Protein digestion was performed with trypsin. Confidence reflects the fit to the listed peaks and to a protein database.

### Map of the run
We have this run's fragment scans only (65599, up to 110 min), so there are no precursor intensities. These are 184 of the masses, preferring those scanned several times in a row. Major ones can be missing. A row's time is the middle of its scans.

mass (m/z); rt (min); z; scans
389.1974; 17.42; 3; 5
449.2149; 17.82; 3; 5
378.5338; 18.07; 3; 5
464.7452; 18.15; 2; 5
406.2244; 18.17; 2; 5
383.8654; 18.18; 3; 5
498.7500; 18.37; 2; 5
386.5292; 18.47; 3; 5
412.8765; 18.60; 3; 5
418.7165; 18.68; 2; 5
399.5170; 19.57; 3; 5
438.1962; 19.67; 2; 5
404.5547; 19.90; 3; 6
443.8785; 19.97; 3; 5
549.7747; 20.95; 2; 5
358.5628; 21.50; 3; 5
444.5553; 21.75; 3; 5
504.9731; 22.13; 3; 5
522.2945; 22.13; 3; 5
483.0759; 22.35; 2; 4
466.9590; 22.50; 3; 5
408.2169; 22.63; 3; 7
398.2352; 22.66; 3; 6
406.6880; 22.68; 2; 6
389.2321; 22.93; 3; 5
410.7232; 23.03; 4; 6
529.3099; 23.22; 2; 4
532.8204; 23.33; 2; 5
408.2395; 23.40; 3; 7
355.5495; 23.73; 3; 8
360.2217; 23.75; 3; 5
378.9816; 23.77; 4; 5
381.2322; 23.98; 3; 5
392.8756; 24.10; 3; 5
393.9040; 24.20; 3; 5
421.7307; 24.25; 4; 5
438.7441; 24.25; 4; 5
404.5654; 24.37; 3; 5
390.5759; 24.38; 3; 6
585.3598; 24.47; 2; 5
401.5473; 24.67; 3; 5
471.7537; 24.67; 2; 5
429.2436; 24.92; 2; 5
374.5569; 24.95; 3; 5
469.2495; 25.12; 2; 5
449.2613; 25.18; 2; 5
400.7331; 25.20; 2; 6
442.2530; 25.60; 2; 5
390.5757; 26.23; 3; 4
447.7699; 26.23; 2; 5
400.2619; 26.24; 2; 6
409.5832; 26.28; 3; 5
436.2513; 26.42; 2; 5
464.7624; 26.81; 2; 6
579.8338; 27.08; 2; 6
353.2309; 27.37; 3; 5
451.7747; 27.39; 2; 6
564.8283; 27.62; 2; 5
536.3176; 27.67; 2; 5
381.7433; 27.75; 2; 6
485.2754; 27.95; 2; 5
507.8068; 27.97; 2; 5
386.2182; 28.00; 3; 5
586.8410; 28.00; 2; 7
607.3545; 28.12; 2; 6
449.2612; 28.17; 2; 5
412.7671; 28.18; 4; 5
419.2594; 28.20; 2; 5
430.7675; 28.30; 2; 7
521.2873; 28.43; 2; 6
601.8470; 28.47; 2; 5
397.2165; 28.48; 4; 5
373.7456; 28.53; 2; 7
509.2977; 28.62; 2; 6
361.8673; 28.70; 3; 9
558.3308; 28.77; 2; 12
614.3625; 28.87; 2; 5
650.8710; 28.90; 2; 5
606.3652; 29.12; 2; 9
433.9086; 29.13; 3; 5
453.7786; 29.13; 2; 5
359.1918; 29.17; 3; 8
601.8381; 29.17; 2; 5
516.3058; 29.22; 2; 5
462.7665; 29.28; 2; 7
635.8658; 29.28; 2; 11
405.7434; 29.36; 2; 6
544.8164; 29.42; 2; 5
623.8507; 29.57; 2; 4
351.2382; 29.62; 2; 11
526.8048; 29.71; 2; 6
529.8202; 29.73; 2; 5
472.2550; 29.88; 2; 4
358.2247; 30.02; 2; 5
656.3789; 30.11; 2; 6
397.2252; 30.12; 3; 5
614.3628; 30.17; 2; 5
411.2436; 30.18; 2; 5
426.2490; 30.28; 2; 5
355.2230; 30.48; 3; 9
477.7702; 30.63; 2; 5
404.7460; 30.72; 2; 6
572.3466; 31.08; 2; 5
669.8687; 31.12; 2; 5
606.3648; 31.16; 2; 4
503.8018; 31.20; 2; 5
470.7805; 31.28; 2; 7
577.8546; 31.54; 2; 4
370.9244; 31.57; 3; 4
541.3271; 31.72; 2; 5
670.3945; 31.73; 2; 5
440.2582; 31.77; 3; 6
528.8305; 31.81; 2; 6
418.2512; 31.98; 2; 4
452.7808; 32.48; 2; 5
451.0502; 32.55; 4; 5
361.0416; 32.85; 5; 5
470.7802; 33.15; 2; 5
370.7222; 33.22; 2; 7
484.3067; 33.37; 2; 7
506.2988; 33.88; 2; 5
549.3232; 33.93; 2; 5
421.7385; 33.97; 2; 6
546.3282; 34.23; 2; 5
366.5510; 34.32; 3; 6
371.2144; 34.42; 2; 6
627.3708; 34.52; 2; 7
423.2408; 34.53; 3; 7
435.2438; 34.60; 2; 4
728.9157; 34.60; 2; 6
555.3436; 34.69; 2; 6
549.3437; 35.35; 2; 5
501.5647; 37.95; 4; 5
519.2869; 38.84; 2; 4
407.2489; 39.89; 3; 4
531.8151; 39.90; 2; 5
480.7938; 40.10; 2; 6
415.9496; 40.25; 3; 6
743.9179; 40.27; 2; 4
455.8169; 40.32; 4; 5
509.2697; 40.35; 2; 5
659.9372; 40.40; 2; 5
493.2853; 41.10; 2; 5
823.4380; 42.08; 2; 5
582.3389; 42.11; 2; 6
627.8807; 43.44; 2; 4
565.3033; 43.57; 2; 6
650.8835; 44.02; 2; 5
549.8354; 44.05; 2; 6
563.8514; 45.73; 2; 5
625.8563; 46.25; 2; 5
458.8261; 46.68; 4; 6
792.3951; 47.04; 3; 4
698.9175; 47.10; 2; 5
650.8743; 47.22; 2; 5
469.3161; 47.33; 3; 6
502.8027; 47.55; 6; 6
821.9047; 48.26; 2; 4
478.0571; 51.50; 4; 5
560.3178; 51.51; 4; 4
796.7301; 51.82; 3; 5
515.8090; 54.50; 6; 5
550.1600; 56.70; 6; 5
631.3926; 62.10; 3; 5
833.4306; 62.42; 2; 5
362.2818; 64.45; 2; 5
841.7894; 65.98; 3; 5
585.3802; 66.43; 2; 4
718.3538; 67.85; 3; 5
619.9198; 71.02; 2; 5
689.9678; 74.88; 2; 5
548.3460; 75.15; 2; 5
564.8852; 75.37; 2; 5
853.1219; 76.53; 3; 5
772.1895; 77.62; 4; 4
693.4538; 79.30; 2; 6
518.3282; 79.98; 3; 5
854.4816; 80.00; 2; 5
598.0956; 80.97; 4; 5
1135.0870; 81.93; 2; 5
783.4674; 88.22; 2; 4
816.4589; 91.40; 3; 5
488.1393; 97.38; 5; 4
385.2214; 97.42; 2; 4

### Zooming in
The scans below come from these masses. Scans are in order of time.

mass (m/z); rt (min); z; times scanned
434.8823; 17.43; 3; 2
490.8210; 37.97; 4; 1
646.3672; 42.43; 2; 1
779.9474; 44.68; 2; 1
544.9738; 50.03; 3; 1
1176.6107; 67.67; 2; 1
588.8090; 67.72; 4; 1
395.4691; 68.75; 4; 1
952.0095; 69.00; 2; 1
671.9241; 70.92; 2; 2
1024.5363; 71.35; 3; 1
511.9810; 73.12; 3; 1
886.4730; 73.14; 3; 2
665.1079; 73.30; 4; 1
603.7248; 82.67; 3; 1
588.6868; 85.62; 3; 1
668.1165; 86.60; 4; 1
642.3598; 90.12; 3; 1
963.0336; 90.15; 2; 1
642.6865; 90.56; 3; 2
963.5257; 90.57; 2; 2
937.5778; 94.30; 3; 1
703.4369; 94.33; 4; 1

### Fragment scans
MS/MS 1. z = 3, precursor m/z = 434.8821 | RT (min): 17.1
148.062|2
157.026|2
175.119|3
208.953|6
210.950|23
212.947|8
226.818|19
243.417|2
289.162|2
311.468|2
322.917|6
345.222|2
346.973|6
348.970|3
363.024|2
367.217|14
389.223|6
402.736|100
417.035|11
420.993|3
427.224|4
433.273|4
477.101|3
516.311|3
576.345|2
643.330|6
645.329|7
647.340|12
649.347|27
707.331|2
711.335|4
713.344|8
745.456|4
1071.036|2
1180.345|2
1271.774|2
Top candidate: unidentified

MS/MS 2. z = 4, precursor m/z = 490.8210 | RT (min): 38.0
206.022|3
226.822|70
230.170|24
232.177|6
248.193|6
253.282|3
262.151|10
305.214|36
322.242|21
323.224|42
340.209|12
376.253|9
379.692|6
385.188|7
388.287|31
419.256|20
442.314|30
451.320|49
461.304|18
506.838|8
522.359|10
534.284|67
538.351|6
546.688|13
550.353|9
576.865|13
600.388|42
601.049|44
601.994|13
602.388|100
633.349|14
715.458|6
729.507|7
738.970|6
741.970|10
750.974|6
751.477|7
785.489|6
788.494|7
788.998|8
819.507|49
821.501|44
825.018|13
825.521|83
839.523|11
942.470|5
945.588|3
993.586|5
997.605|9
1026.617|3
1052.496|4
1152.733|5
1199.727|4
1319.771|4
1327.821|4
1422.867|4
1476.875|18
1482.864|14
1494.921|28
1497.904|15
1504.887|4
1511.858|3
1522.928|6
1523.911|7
Top candidate: no peptide assigned

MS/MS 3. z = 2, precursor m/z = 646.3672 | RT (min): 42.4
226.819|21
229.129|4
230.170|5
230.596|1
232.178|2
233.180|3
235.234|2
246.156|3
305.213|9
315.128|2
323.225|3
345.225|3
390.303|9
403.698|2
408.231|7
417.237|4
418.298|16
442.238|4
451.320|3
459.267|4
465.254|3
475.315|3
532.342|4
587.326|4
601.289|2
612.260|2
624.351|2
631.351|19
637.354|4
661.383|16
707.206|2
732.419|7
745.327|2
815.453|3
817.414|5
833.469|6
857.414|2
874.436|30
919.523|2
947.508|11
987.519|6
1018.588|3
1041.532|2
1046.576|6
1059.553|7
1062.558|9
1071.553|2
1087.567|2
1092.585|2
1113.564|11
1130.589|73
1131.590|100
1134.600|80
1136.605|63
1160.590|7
Top candidate: [+304.2071]-IGGEATNVAR
Est. probability: 99%
What each peak is: 246.156 y2 | 345.225 y3 | 459.267 y4 | 631.351 y6 | 817.414 y8 | 874.436 y9 | 418.298 b1 | 475.315 b2 | 532.342 b3 | 661.383 b4 | 732.419 b5 | 833.469 b6 | 947.508 b7 | 1046.576 b8 | 229.129 y2-NH3 | 442.238 y4-NH3 | 857.414 y9-NH3 | 815.453 b6-H2O | 390.303 a1 | 1018.588 a8 | 315.128 internal-GGEA | 305.213 tag ion

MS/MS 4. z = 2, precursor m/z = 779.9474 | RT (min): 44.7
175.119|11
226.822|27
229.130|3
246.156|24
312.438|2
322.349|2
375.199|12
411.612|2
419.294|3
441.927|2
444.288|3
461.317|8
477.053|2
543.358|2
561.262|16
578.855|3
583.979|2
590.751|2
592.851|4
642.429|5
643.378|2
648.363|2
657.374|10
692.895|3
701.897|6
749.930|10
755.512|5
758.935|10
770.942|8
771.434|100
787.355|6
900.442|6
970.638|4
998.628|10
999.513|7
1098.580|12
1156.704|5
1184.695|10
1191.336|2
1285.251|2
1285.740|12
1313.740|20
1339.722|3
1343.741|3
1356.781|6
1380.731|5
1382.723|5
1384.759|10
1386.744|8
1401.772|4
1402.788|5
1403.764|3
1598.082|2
Top candidate: [+304.2071]-RVVLPEGEEAR
Est. probability: 99%
What each peak is: 175.119 y1 | 246.156 y2 | 375.199 y3 | 561.262 y5 | 787.355 y7 | 900.442 y8 | 999.513 y9 | 1098.580 y10 | 461.317 b1 | 998.628 b6 | 1184.695 b8 | 592.851 b8++ | 1313.740 b9 | 657.374 b9++ | 692.895 b10++ | 229.130 y2-NH3 | 543.358 b2-NH3 | 642.429 b3-NH3 | 755.512 b4-NH3 | 648.363 b9-H2O++ | 970.638 a6 | 1156.704 a8 | 1285.740 a9 | 770.942 prec-H2O++ | 771.434 prec-NH3++

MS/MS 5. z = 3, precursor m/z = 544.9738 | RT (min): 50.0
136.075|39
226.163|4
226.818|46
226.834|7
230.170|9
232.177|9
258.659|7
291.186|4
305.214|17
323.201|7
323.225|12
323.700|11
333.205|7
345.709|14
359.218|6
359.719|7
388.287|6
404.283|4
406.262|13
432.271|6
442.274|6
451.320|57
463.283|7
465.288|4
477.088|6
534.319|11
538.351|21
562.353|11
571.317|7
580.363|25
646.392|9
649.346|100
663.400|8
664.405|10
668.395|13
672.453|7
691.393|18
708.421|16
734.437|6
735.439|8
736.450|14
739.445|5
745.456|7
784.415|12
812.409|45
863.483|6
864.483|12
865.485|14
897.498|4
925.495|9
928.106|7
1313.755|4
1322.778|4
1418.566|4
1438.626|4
Top candidate: [+304.2071]-TQDYIQEK[+304.2071]
Est. probability: 99%
What each peak is: 451.320 y1 | 226.163 y1++ | 580.363 y2 | 708.421 y3 | 406.262 b1 | 534.319 b2 | 649.346 b3 | 812.409 b4 | 925.495 b5 | 562.353 y2-H2O | 691.393 y3-NH3 | 345.709 y3-H2O++ | 784.415 a4 | 897.498 a5 | 136.075 imm Y | 305.214 tag ion

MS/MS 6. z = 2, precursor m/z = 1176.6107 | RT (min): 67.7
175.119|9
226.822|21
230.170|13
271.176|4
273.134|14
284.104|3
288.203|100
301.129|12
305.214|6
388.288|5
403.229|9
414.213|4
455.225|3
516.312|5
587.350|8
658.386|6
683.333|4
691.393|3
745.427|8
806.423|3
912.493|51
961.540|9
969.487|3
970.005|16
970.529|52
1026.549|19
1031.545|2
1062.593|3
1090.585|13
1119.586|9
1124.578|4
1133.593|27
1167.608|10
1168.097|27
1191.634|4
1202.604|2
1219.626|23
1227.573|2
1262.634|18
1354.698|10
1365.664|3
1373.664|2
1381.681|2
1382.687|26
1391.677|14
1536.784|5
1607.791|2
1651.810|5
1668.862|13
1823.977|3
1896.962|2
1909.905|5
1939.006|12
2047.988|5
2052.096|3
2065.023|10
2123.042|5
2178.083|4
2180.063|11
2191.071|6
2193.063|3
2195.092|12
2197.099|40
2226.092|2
Top candidate: NWIDK[+304.2071]EEYPQSAAIDLR
Est. probability: 99%
What each peak is: 175.119 y1 | 288.203 y2 | 403.229 y3 | 516.312 y4 | 587.350 y5 | 658.386 y6 | 970.529 y9 | 1133.593 y10 | 1262.634 y11 | 1391.677 y12 | 1823.977 y13 | 912.493 y13++ | 1939.006 y14 | 970.005 y14++ | 2052.096 y15 | 1026.549 y15++ | 1119.586 y16++ | 301.129 b2 | 414.213 b3 | 961.540 b5 | 1090.585 b6 | 1219.626 b7 | 1382.687 b8 | 1607.791 b10 | 2065.023 b15 | 2178.083 b16 | 271.176 y2-NH3 | 1373.664 y12-H2O | 284.104 b2-NH3 | 1202.604 b7-NH3 | 1365.664 b8-NH3 | 683.333 b8-NH3++ | 2047.988 b15-NH3 | 273.134 a2 | 1062.593 a6 | 1191.634 a7 | 1354.698 a8 | 1167.608 prec-H2O++ | 1168.097 prec-NH3++ | 455.225 internal-PQSAA | 691.393 internal-K[+304.2071]EE | 806.423 internal-DK[+304.2071]EE | 305.214 tag ion

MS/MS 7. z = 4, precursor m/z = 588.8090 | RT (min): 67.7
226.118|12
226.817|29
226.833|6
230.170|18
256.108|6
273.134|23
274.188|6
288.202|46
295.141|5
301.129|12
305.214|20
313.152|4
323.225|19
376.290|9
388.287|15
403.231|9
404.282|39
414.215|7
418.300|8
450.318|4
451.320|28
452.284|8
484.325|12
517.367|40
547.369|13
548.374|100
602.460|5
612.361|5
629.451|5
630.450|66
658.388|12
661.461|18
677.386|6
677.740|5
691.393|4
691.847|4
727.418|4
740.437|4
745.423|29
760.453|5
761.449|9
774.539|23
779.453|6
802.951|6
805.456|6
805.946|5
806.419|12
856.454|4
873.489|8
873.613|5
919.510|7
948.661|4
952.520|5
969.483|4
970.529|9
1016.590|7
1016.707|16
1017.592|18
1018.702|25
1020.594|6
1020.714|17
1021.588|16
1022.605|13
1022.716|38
The same neutral mass as scan 6, in a different charge state and at about the same time. Recurring here: scan 6's b2, b3, y2, y3, y6 and y9.
Top candidate: NWIDK[+304.2071]EEYPQSAAIDLR
Est. probability: 99%
What each peak is: 288.202 y2 | 403.231 y3 | 658.388 y6 | 745.423 y7 | 873.489 y8 | 970.529 y9 | 301.129 b2 | 414.215 b3 | 691.847 b8++ | 727.418 y7-H2O | 856.454 y8-NH3 | 952.520 y9-H2O | 273.134 a2 | 305.214 tag ion

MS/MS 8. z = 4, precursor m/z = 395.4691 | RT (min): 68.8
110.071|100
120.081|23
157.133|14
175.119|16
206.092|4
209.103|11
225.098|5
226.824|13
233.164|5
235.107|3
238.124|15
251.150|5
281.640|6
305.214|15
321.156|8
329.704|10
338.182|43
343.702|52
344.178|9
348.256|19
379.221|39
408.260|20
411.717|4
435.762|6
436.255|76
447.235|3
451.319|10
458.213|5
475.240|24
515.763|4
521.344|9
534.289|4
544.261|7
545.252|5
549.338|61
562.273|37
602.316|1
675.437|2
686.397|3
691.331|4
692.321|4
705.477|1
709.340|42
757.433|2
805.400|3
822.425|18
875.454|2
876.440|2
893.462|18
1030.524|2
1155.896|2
Top candidate: [+304.2071]-MLHALFSHYR
Est. probability: 99%
What each peak is: 175.119 y1 | 338.182 y2 | 475.240 y3 | 238.124 y3++ | 562.273 y4 | 281.640 y4++ | 709.340 y5 | 822.425 y6 | 411.717 y6++ | 893.462 y7 | 447.235 y7++ | 1030.524 y8 | 515.763 y8++ | 344.178 y8+++ | 436.255 b1 | 549.338 b2 | 686.397 b3 | 343.702 b3++ | 757.433 b4 | 379.221 b4++ | 435.762 b5++ | 321.156 y2-NH3 | 458.213 y3-NH3 | 544.261 y4-H2O | 691.331 y5-H2O | 805.400 y6-NH3 | 875.454 y7-H2O | 876.440 y7-NH3 | 408.260 a1 | 521.344 a2 | 209.103 internal-HA | 225.098 internal-SH | 235.107 internal-FS | 251.150 internal-LH | 110.071 imm H | 120.081 imm F | 305.214 tag ion

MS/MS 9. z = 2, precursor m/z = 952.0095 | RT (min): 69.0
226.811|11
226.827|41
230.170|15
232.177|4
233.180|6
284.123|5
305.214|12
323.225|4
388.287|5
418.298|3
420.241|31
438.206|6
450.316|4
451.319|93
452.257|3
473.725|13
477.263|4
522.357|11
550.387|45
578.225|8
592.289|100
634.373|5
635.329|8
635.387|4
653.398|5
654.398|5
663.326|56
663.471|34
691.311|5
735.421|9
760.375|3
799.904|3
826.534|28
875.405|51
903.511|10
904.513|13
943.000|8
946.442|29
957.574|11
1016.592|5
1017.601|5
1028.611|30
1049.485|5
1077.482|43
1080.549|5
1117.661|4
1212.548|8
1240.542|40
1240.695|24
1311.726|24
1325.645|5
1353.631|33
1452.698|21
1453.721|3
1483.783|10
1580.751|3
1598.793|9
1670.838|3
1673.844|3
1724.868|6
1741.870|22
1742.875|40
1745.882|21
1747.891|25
Top candidate: [+304.2071]-DGDAPDAMYIVK[+304.2071]
Est. probability: 99%
What each peak is: 451.319 y1 | 550.387 y2 | 663.471 y3 | 826.534 y4 | 957.574 y5 | 1028.611 y6 | 1240.695 y8 | 1311.726 y9 | 1483.783 y11 | 420.241 b1 | 477.263 b2 | 592.289 b3 | 663.326 b4 | 760.375 b5 | 875.405 b6 | 946.442 b7 | 1077.482 b8 | 1240.542 b9 | 1353.631 b10 | 1452.698 b11 | 635.329 a4 | 1049.485 a8 | 1212.548 a9 | 943.000 prec-H2O++ | 284.123 internal-DAP | 578.225 internal-PDAMY | 691.311 internal-PDAMYI | 305.214 tag ion
Apparently also in the isolation window: [+304.2071]-LTDTPAIVSTDADEM[+15.9949]STQMAK[+304.2071]/3 at m/z 950.49, with 522.357 y2 | 634.373 b3 | 653.398 y3 | 735.421 b4 | 903.511 b6 | 1016.592 b7

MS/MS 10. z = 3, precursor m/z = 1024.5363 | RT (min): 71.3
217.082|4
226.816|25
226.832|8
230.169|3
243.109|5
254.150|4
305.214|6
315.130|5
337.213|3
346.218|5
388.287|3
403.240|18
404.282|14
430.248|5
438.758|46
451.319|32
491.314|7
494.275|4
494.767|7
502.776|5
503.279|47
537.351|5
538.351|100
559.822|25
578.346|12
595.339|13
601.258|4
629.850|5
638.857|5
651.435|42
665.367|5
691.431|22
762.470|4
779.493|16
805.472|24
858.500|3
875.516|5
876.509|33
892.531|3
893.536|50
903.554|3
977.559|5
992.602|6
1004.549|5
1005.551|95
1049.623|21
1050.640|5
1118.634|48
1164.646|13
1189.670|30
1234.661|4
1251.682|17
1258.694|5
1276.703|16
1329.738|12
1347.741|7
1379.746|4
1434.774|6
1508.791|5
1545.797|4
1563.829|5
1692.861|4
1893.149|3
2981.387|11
Top candidate: [+304.2071]-VSSLNAEIASASEEQSN[+0.9840]GVNQISK[+304.2071]
Est. probability: 99%
What each peak is: 451.319 y1 | 538.351 y2 | 651.435 y3 | 779.493 y4 | 893.536 y5 | 992.602 y6 | 1049.623 y7 | 1164.646 y8 | 1251.682 y9 | 1379.746 y10 | 1508.791 y11 | 404.282 b1 | 491.314 b2 | 578.346 b3 | 691.431 b4 | 805.472 b5 | 876.509 b6 | 1005.551 b7 | 1118.634 b8 | 1189.670 b9 | 1276.703 b10 | 1347.741 b11 | 1434.774 b12 | 1563.829 b13 | 1692.861 b14 | 762.470 y4-NH3 | 438.758 y5-NH3++ | 1234.661 y9-NH3 | 858.500 b6-H2O | 1258.694 b10-H2O | 1329.738 b11-H2O | 1545.797 b13-H2O | 977.559 a7 | 217.082 internal-SE | 243.109 internal-NQ | 315.130 internal-NAE | 305.214 tag ion

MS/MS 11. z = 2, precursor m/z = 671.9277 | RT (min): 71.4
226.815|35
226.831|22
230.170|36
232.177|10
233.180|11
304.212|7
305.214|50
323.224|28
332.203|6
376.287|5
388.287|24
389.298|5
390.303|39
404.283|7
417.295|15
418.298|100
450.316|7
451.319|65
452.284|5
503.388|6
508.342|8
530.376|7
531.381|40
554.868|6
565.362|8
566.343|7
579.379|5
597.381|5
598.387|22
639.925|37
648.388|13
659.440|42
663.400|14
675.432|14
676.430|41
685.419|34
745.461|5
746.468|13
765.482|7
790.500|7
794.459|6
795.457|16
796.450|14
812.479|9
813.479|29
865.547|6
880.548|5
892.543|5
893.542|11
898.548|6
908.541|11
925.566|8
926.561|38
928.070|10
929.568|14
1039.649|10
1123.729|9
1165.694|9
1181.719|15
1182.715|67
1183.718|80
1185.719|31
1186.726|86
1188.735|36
Top candidate: [+304.2071]-LRGFGGK[+304.2071]
Est. probability: 50%
What each peak is: 451.319 y1 | 508.342 y2 | 565.362 y3 | 418.298 b1 | 390.303 a1 | 305.214 tag ion

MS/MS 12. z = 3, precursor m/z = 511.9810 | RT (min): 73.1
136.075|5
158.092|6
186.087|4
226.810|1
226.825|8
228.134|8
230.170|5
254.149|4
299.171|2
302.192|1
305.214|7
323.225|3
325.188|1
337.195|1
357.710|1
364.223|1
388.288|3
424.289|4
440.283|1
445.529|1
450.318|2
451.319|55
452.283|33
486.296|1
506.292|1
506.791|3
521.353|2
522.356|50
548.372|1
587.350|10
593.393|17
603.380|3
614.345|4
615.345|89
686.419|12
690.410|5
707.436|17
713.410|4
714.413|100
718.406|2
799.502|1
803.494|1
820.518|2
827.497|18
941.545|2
Top candidate: [+304.2071]-FYVINAAK[+304.2071]
Est. probability: 99%
What each peak is: 451.319 y1 | 522.356 y2 | 593.393 y3 | 707.436 y4 | 820.518 y5 | 452.283 b1 | 615.345 b2 | 714.413 b3 | 827.497 b4 | 941.545 b5 | 690.410 y4-NH3 | 803.494 y5-NH3 | 424.289 a1 | 587.350 a2 | 686.419 a3 | 799.502 a4 | 158.092 internal-NA-CO | 186.087 internal-NA | 228.134 internal-IN | 299.171 internal-INA | 136.075 imm Y | 305.214 tag ion

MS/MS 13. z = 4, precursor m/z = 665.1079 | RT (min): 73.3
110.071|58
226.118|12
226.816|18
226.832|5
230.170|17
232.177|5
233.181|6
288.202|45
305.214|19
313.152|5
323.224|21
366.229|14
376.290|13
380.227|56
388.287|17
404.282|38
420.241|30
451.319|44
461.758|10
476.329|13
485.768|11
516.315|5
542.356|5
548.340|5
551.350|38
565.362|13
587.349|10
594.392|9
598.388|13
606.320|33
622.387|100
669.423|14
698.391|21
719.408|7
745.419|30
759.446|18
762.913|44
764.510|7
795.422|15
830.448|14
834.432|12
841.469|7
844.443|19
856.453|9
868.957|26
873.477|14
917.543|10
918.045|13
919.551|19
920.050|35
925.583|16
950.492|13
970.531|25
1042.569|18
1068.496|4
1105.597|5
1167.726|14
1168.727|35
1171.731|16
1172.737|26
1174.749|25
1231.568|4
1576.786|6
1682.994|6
Against scan 7, this peptide measures about 305.20 Da heavier. Shared peaks include scan 7's y2, y7, y8 and y9. Shifted by that mass, divided by the ion's charge: that scan's b2 to 606.320, b3 to 719.408, b8++ to 844.443.
Top candidate: [+304.2071]-N[+0.9840]WIDK[+304.2071]EEYPQSAAIDLR
Est. probability: 99%
What each peak is: 288.202 y2 | 516.315 y4 | 587.349 y5 | 745.419 y7 | 873.477 y8 | 970.531 y9 | 485.768 y9++ | 420.241 b1 | 606.320 b2 | 719.408 b3 | 834.432 b4 | 698.391 b6++ | 762.913 b7++ | 844.443 b8++ | 856.453 y8-NH3 | 313.152 internal-PQS | 305.214 tag ion

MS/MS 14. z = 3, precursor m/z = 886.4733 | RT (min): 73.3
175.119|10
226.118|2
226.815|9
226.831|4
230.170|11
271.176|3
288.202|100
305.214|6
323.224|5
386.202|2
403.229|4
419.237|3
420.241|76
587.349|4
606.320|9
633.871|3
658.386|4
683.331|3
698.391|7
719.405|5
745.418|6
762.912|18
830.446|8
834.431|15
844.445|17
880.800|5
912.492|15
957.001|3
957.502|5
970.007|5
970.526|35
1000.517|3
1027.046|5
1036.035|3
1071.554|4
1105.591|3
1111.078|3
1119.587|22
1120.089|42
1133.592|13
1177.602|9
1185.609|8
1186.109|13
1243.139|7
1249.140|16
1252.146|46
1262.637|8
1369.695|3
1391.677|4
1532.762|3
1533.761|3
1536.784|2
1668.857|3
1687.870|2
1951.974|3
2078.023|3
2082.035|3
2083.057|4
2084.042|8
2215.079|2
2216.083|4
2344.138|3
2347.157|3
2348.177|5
Same neutral mass as scan 13, at another charge and at about the same time. Recurring here: that scan's b4, b6++, b7++, b8++, y2, y5, y7 and y9.
Top candidate: [+304.2071]-N[+0.9840]WIDK[+304.2071]EEYPQSAAIDLR
Est. probability: 99%
What each peak is: 175.119 y1 | 288.202 y2 | 403.229 y3 | 587.349 y5 | 658.386 y6 | 745.418 y7 | 970.526 y9 | 1133.592 y10 | 1262.637 y11 | 1391.677 y12 | 912.492 y13++ | 970.007 y14++ | 1119.587 y16++ | 420.241 b1 | 606.320 b2 | 719.405 b3 | 834.431 b4 | 633.871 b5++ | 698.391 b6++ | 762.912 b7++ | 1687.870 b8 | 844.445 b8++ | 957.001 b10++ | 1000.517 b11++ | 1036.035 b12++ | 1071.554 b13++ | 1185.609 b15++ | 271.176 y2-NH3 | 386.202 y3-NH3 | 1111.078 y16-NH3++ | 880.800 prec-NH3+++ | 226.118 internal-PQ | 305.214 tag ion | 957.502 b10++ 13C | 1120.089 y16++ 13C | 1186.109 b15++ 13C

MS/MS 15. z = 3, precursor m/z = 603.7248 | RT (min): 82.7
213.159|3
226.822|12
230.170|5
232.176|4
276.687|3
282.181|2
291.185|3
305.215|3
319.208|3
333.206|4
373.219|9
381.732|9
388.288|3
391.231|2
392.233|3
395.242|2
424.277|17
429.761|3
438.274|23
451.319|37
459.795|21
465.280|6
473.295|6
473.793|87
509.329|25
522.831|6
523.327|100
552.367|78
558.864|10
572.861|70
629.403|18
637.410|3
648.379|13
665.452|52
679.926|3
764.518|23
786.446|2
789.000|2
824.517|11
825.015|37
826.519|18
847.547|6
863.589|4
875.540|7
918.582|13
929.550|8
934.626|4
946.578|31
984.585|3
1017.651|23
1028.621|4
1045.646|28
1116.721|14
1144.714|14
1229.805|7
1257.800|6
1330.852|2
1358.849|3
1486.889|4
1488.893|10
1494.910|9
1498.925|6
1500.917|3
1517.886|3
Top candidate: [+304.2071]-RGFPLAVVLTK[+304.2071]
Est. probability: 99%
What each peak is: 451.319 y1 | 552.367 y2 | 276.687 y2++ | 665.452 y3 | 764.518 y4 | 863.589 y5 | 934.626 y6 | 333.206 b3++ | 381.732 b4++ | 875.540 b5 | 438.274 b5++ | 946.578 b6 | 473.793 b6++ | 1045.646 b7 | 523.327 b7++ | 1144.714 b8 | 572.861 b8++ | 1257.800 b9 | 629.403 b9++ | 1358.849 b10 | 679.926 b10++ | 1330.852 y10-H2O | 648.379 b3-NH3 | 373.219 b4-NH3++ | 429.761 b5-NH3++ | 929.550 b6-NH3 | 465.280 b6-NH3++ | 1028.621 b7-NH3 | 637.410 a3 | 847.547 a5 | 918.582 a6 | 1017.651 a7 | 1116.721 a8 | 1229.805 a9 | 213.159 internal-VL | 282.181 internal-PLA | 305.215 tag ion

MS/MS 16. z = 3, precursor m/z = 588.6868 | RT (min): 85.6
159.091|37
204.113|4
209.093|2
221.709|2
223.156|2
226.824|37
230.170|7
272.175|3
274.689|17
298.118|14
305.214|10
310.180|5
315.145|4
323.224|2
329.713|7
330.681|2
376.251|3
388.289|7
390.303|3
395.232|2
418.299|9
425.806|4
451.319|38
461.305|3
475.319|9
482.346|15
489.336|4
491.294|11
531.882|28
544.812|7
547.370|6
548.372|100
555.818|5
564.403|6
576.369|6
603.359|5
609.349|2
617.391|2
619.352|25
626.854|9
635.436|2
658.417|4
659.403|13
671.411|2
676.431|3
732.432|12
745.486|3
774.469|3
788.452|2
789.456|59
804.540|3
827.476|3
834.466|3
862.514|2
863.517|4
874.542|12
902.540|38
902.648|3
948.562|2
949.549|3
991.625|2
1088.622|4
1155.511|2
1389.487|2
Top candidate: [+304.2071]-WQLGLWQPK[+304.2071]
Est. probability: 99%
What each peak is: 451.319 y1 | 548.372 y2 | 274.689 y2++ | 676.431 y3 | 862.514 y4 | 491.294 b1 | 619.352 b2 | 732.432 b3 | 789.456 b4 | 902.540 b5 | 1088.622 b6 | 658.417 y3-H2O | 659.403 y3-NH3 | 874.542 a5 | 315.145 internal-WQ | 159.091 imm W | 305.214 tag ion

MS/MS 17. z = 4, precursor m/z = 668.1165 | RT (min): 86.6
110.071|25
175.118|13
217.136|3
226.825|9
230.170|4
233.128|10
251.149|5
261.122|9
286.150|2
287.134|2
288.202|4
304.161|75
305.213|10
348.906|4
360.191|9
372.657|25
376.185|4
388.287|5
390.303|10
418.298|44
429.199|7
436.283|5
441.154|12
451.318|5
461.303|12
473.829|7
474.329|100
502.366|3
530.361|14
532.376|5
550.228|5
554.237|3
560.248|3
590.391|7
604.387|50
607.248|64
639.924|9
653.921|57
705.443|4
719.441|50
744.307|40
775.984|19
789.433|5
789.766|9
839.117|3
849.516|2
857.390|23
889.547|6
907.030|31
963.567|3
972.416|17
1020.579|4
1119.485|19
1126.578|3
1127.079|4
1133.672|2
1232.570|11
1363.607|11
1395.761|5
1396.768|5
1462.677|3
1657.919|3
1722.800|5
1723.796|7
Top candidate: [+304.2071]-LPK[+304.2071]PYVMLFDLHGMDER
Est. probability: 99%
What each peak is: 175.118 y1 | 304.161 y2 | 550.228 y4 | 607.248 y5 | 744.307 y6 | 372.657 y6++ | 857.390 y7 | 429.199 y7++ | 972.416 y8 | 1119.485 y9 | 560.248 y9++ | 1232.570 y10 | 1363.607 y11 | 1462.677 y12 | 1722.800 y14 | 1126.578 y16++ | 418.298 b1 | 474.329 b3++ | 604.387 b5++ | 653.921 b6++ | 719.441 b7++ | 775.984 b8++ | 849.516 b9++ | 907.030 b10++ | 963.567 b11++ | 789.433 b15+++ | 286.150 y2-H2O | 287.134 y2-NH3 | 390.303 a1 | 233.128 internal-PY-CO | 251.149 internal-LH | 261.122 internal-PY | 360.191 internal-PYV | 376.185 internal-LFD | 441.154 internal-HGMD | 502.366 internal-PK[+304.2071]-CO | 530.361 internal-PK[+304.2071] | 889.547 internal-PK[+304.2071]PYV | 1020.579 internal-PK[+304.2071]PYVM | 110.071 imm H | 305.213 tag ion | 789.766 b15+++ 13C | 1127.079 y16++ 13C | 1723.796 y14 13C

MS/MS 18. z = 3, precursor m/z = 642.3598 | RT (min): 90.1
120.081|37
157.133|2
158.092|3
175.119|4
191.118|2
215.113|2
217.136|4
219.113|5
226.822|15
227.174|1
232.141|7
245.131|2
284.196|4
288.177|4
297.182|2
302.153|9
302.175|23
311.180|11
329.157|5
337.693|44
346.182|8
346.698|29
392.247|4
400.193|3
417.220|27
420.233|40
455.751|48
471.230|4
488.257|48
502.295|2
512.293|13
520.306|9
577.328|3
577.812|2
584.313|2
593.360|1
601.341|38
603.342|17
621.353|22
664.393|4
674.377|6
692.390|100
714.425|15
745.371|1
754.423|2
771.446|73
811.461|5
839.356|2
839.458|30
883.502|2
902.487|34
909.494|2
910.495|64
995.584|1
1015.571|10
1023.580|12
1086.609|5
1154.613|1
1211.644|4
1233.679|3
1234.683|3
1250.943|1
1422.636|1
Top candidate: [+304.2071]-SQTAFALMGLLAANGR
Est. probability: 99%
What each peak is: 175.119 y1 | 232.141 y2 | 346.182 y3 | 417.220 y4 | 488.257 y5 | 601.341 y6 | 714.425 y7 | 771.446 y8 | 902.487 y9 | 1015.571 y10 | 1086.609 y11 | 1233.679 y12 | 392.247 b1 | 520.306 b2 | 621.353 b3 | 692.390 b4 | 839.458 b5 | 910.495 b6 | 1023.580 b7 | 1154.613 b8 | 1211.644 b9 | 158.092 y1-NH3 | 215.113 y2-NH3 | 329.157 y3-NH3 | 400.193 y4-NH3 | 471.230 y5-NH3 | 584.313 y6-NH3 | 754.423 y8-NH3 | 502.295 b2-H2O | 603.342 b3-H2O | 674.377 b4-H2O | 593.360 a3 | 664.393 a4 | 811.461 a5 | 995.584 a7 | 191.118 internal-AF-CO | 217.136 internal-LM-CO | 219.113 internal-AF | 227.174 internal-LL | 245.131 internal-LM | 284.196 internal-GLL | 302.153 internal-LMG | 120.081 imm F | 1234.683 y12 13C

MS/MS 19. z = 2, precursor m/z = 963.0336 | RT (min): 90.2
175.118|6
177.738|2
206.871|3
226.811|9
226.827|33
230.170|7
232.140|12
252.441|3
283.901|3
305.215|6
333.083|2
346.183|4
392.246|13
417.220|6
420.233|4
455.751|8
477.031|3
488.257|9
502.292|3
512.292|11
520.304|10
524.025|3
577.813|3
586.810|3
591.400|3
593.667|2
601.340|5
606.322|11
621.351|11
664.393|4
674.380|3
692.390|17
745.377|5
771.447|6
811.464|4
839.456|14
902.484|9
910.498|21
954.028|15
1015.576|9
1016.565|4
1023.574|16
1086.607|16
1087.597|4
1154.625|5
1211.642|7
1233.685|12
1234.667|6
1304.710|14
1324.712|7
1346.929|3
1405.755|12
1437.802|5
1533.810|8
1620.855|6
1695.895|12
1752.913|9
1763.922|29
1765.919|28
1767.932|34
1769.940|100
The same neutral mass as scan 18, in a different charge state and at about the same time. The peaks in common include that scan's y4, y5, y6, y8, y9, y10, y11 and y12.
Top candidate: [+304.2071]-SQTAFALMGLLAANGR
Est. probability: 99%
What each peak is: 175.118 y1 | 232.140 y2 | 346.183 y3 | 417.220 y4 | 488.257 y5 | 601.340 y6 | 771.447 y8 | 902.484 y9 | 1015.576 y10 | 1086.607 y11 | 1233.685 y12 | 1304.710 y13 | 1405.755 y14 | 1533.810 y15 | 392.246 b1 | 520.304 b2 | 621.351 b3 | 692.390 b4 | 839.456 b5 | 910.498 b6 | 1023.574 b7 | 1154.625 b8 | 1211.642 b9 | 1324.712 b10 | 1437.802 b11 | 502.292 b2-H2O | 674.380 b4-H2O | 664.393 a4 | 811.464 a5 | 954.028 prec-H2O++ | 305.215 tag ion

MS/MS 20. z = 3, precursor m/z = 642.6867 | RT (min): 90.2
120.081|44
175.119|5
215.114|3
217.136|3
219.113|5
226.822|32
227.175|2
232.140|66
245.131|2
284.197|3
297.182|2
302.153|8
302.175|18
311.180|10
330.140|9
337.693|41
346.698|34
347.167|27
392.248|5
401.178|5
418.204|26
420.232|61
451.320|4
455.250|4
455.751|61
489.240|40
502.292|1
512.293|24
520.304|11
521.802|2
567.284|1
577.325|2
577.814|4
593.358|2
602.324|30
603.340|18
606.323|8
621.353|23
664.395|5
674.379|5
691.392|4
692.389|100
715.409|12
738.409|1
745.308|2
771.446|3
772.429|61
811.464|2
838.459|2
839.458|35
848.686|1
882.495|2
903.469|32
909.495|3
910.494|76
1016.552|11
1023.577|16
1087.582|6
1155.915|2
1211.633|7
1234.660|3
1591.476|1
Relative to scan 18, this peptide measures about 0.98 Da heavier. Recurring here: scan 18's b3, b4, b5, b6, b7, b9, y1 and y2. Shifted by that mass: scan 18's y3 to 347.167, y4 to 418.204, y5 to 489.240, y6 to 602.324, y7 to 715.409.
Top candidate: [+304.2071]-SQTAFALMGLLAAN[+0.9840]GR
Est. probability: 99%
What each peak is: 175.119 y1 | 232.140 y2 | 347.167 y3 | 418.204 y4 | 489.240 y5 | 602.324 y6 | 715.409 y7 | 772.429 y8 | 903.469 y9 | 1016.552 y10 | 1087.582 y11 | 1234.660 y12 | 392.248 b1 | 520.304 b2 | 621.353 b3 | 692.389 b4 | 839.458 b5 | 910.494 b6 | 1023.577 b7 | 1211.633 b9 | 215.114 y2-NH3 | 330.140 y3-NH3 | 401.178 y4-NH3 | 502.292 b2-H2O | 603.340 b3-H2O | 674.379 b4-H2O | 593.358 a3 | 664.395 a4 | 811.464 a5 | 882.495 a6 | 217.136 internal-LM-CO | 219.113 internal-AF | 227.175 internal-LL | 245.131 internal-LM | 284.197 internal-GLL | 302.153 internal-LMG | 120.081 imm F

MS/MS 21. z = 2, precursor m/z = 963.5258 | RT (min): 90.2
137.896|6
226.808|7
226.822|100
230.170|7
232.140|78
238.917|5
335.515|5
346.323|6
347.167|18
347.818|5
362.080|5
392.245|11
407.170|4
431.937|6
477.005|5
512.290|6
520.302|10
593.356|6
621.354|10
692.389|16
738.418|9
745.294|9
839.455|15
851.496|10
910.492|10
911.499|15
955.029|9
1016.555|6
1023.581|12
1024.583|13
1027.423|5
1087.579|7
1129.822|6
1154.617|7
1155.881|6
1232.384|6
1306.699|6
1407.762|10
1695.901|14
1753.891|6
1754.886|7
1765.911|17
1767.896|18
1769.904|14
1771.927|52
Same neutral mass as scan 20, in a different charge state and at about the same time. Recurring here: that scan's b4, b5, b6, b7, y2, y3, y10 and y11.
Top candidate: [+304.2071]-SQTAFALMGLLAAN[+0.9840]GR
Est. probability: 99%
What each peak is: 232.140 y2 | 347.167 y3 | 1016.555 y10 | 1087.579 y11 | 392.245 b1 | 520.302 b2 | 621.354 b3 | 692.389 b4 | 839.455 b5 | 910.492 b6 | 1023.581 b7 | 1154.617 b8 | 1306.699 b10-H2O | 593.356 a3 | 1024.583 b7 13C

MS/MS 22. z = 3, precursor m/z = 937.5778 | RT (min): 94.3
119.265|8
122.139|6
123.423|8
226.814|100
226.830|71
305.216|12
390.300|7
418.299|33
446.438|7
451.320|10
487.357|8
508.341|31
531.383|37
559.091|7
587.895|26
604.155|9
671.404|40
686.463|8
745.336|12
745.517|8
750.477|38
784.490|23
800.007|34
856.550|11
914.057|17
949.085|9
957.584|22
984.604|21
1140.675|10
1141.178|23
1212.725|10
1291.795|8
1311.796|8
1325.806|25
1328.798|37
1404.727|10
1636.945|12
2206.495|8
Top candidate: [+304.2071]-LLPNK[+304.2071]PVEVIDSLLYGK[+304.2071]
Est. probability: 99%
What each peak is: 451.320 y1 | 508.341 y2 | 671.404 y3 | 784.490 y4 | 984.604 y6 | 1212.725 y8 | 1311.796 y9 | 1636.945 y12 | 1140.675 y15++ | 418.299 b1 | 531.383 b2 | 587.895 b5++ | 750.477 b8++ | 800.007 b9++ | 856.550 b10++ | 914.057 b11++ | 957.584 b12++ | 390.300 a1 | 305.216 tag ion | 1141.178 y15++ 13C

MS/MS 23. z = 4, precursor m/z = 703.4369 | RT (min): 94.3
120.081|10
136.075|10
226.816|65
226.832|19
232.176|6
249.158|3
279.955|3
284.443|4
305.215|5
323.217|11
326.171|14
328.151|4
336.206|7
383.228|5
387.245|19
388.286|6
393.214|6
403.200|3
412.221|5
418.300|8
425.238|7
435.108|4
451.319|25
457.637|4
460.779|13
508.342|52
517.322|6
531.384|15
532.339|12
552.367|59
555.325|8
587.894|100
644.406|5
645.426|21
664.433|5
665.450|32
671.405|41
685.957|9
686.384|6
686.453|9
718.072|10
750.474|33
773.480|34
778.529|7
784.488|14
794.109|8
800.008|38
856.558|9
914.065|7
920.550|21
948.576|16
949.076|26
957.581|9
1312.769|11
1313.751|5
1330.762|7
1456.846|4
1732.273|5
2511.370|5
Same neutral mass as scan 22, in a different charge state and at about the same time. Shared peaks include that scan's b9++, b10++, b11++, b12++, y1, y2, y3 and y4.
Top candidate: [+304.2071]-LLPNK[+304.2071]PVEVIDSLLYGK[+304.2071]
Est. probability: 95%
What each peak is: 451.319 y1 | 508.342 y2 | 671.405 y3 | 336.206 y3++ | 784.488 y4 | 418.300 b1 | 531.384 b2 | 587.894 b5++ | 685.957 b7++ | 750.474 b8++ | 800.008 b9++ | 856.558 b10++ | 914.065 b11++ | 957.581 b12++ | 948.576 b12-H2O++ | 949.076 b12-NH3++ | 326.171 internal-PVE | 425.238 internal-PVEV | 644.406 internal-PNK[+304.2071] | 136.075 imm Y | 305.215 tag ion | 686.453 b7++ 13C

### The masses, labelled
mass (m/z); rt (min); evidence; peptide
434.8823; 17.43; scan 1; unassigned
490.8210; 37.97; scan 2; unassigned
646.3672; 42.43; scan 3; [+304.2071]-IGGEATNVAR
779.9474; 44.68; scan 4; [+304.2071]-RVVLPEGEEAR
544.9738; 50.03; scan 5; [+304.2071]-TQDYIQEK[+304.2071]
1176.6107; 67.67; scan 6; NWIDK[+304.2071]EEYPQSAAIDLR
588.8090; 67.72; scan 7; NWIDK[+304.2071]EEYPQSAAIDLR
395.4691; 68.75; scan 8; [+304.2071]-MLHALFSHYR
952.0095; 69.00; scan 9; [+304.2071]-DGDAPDAMYIVK[+304.2071]
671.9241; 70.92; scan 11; [+304.2071]-LRGFGGK[+304.2071] (uncertain)
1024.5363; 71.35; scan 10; [+304.2071]-VSSLNAEIASASEEQSN[+0.9840]GVNQISK[+304.2071]
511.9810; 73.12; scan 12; [+304.2071]-FYVINAAK[+304.2071]
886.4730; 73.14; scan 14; [+304.2071]-N[+0.9840]WIDK[+304.2071]EEYPQSAAIDLR
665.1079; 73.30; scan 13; [+304.2071]-N[+0.9840]WIDK[+304.2071]EEYPQSAAIDLR
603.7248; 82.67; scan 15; [+304.2071]-RGFPLAVVLTK[+304.2071]
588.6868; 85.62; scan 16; [+304.2071]-WQLGLWQPK[+304.2071]
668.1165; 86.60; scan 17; [+304.2071]-LPK[+304.2071]PYVMLFDLHGMDER
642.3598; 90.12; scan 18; [+304.2071]-SQTAFALMGLLAANGR
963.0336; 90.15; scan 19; [+304.2071]-SQTAFALMGLLAANGR
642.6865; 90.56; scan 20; [+304.2071]-SQTAFALMGLLAAN[+0.9840]GR
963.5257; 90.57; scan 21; [+304.2071]-SQTAFALMGLLAAN[+0.9840]GR
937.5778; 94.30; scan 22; [+304.2071]-LLPNK[+304.2071]PVEVIDSLLYGK[+304.2071]
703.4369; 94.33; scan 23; [+304.2071]-LLPNK[+304.2071]PVEVIDSLLYGK[+304.2071]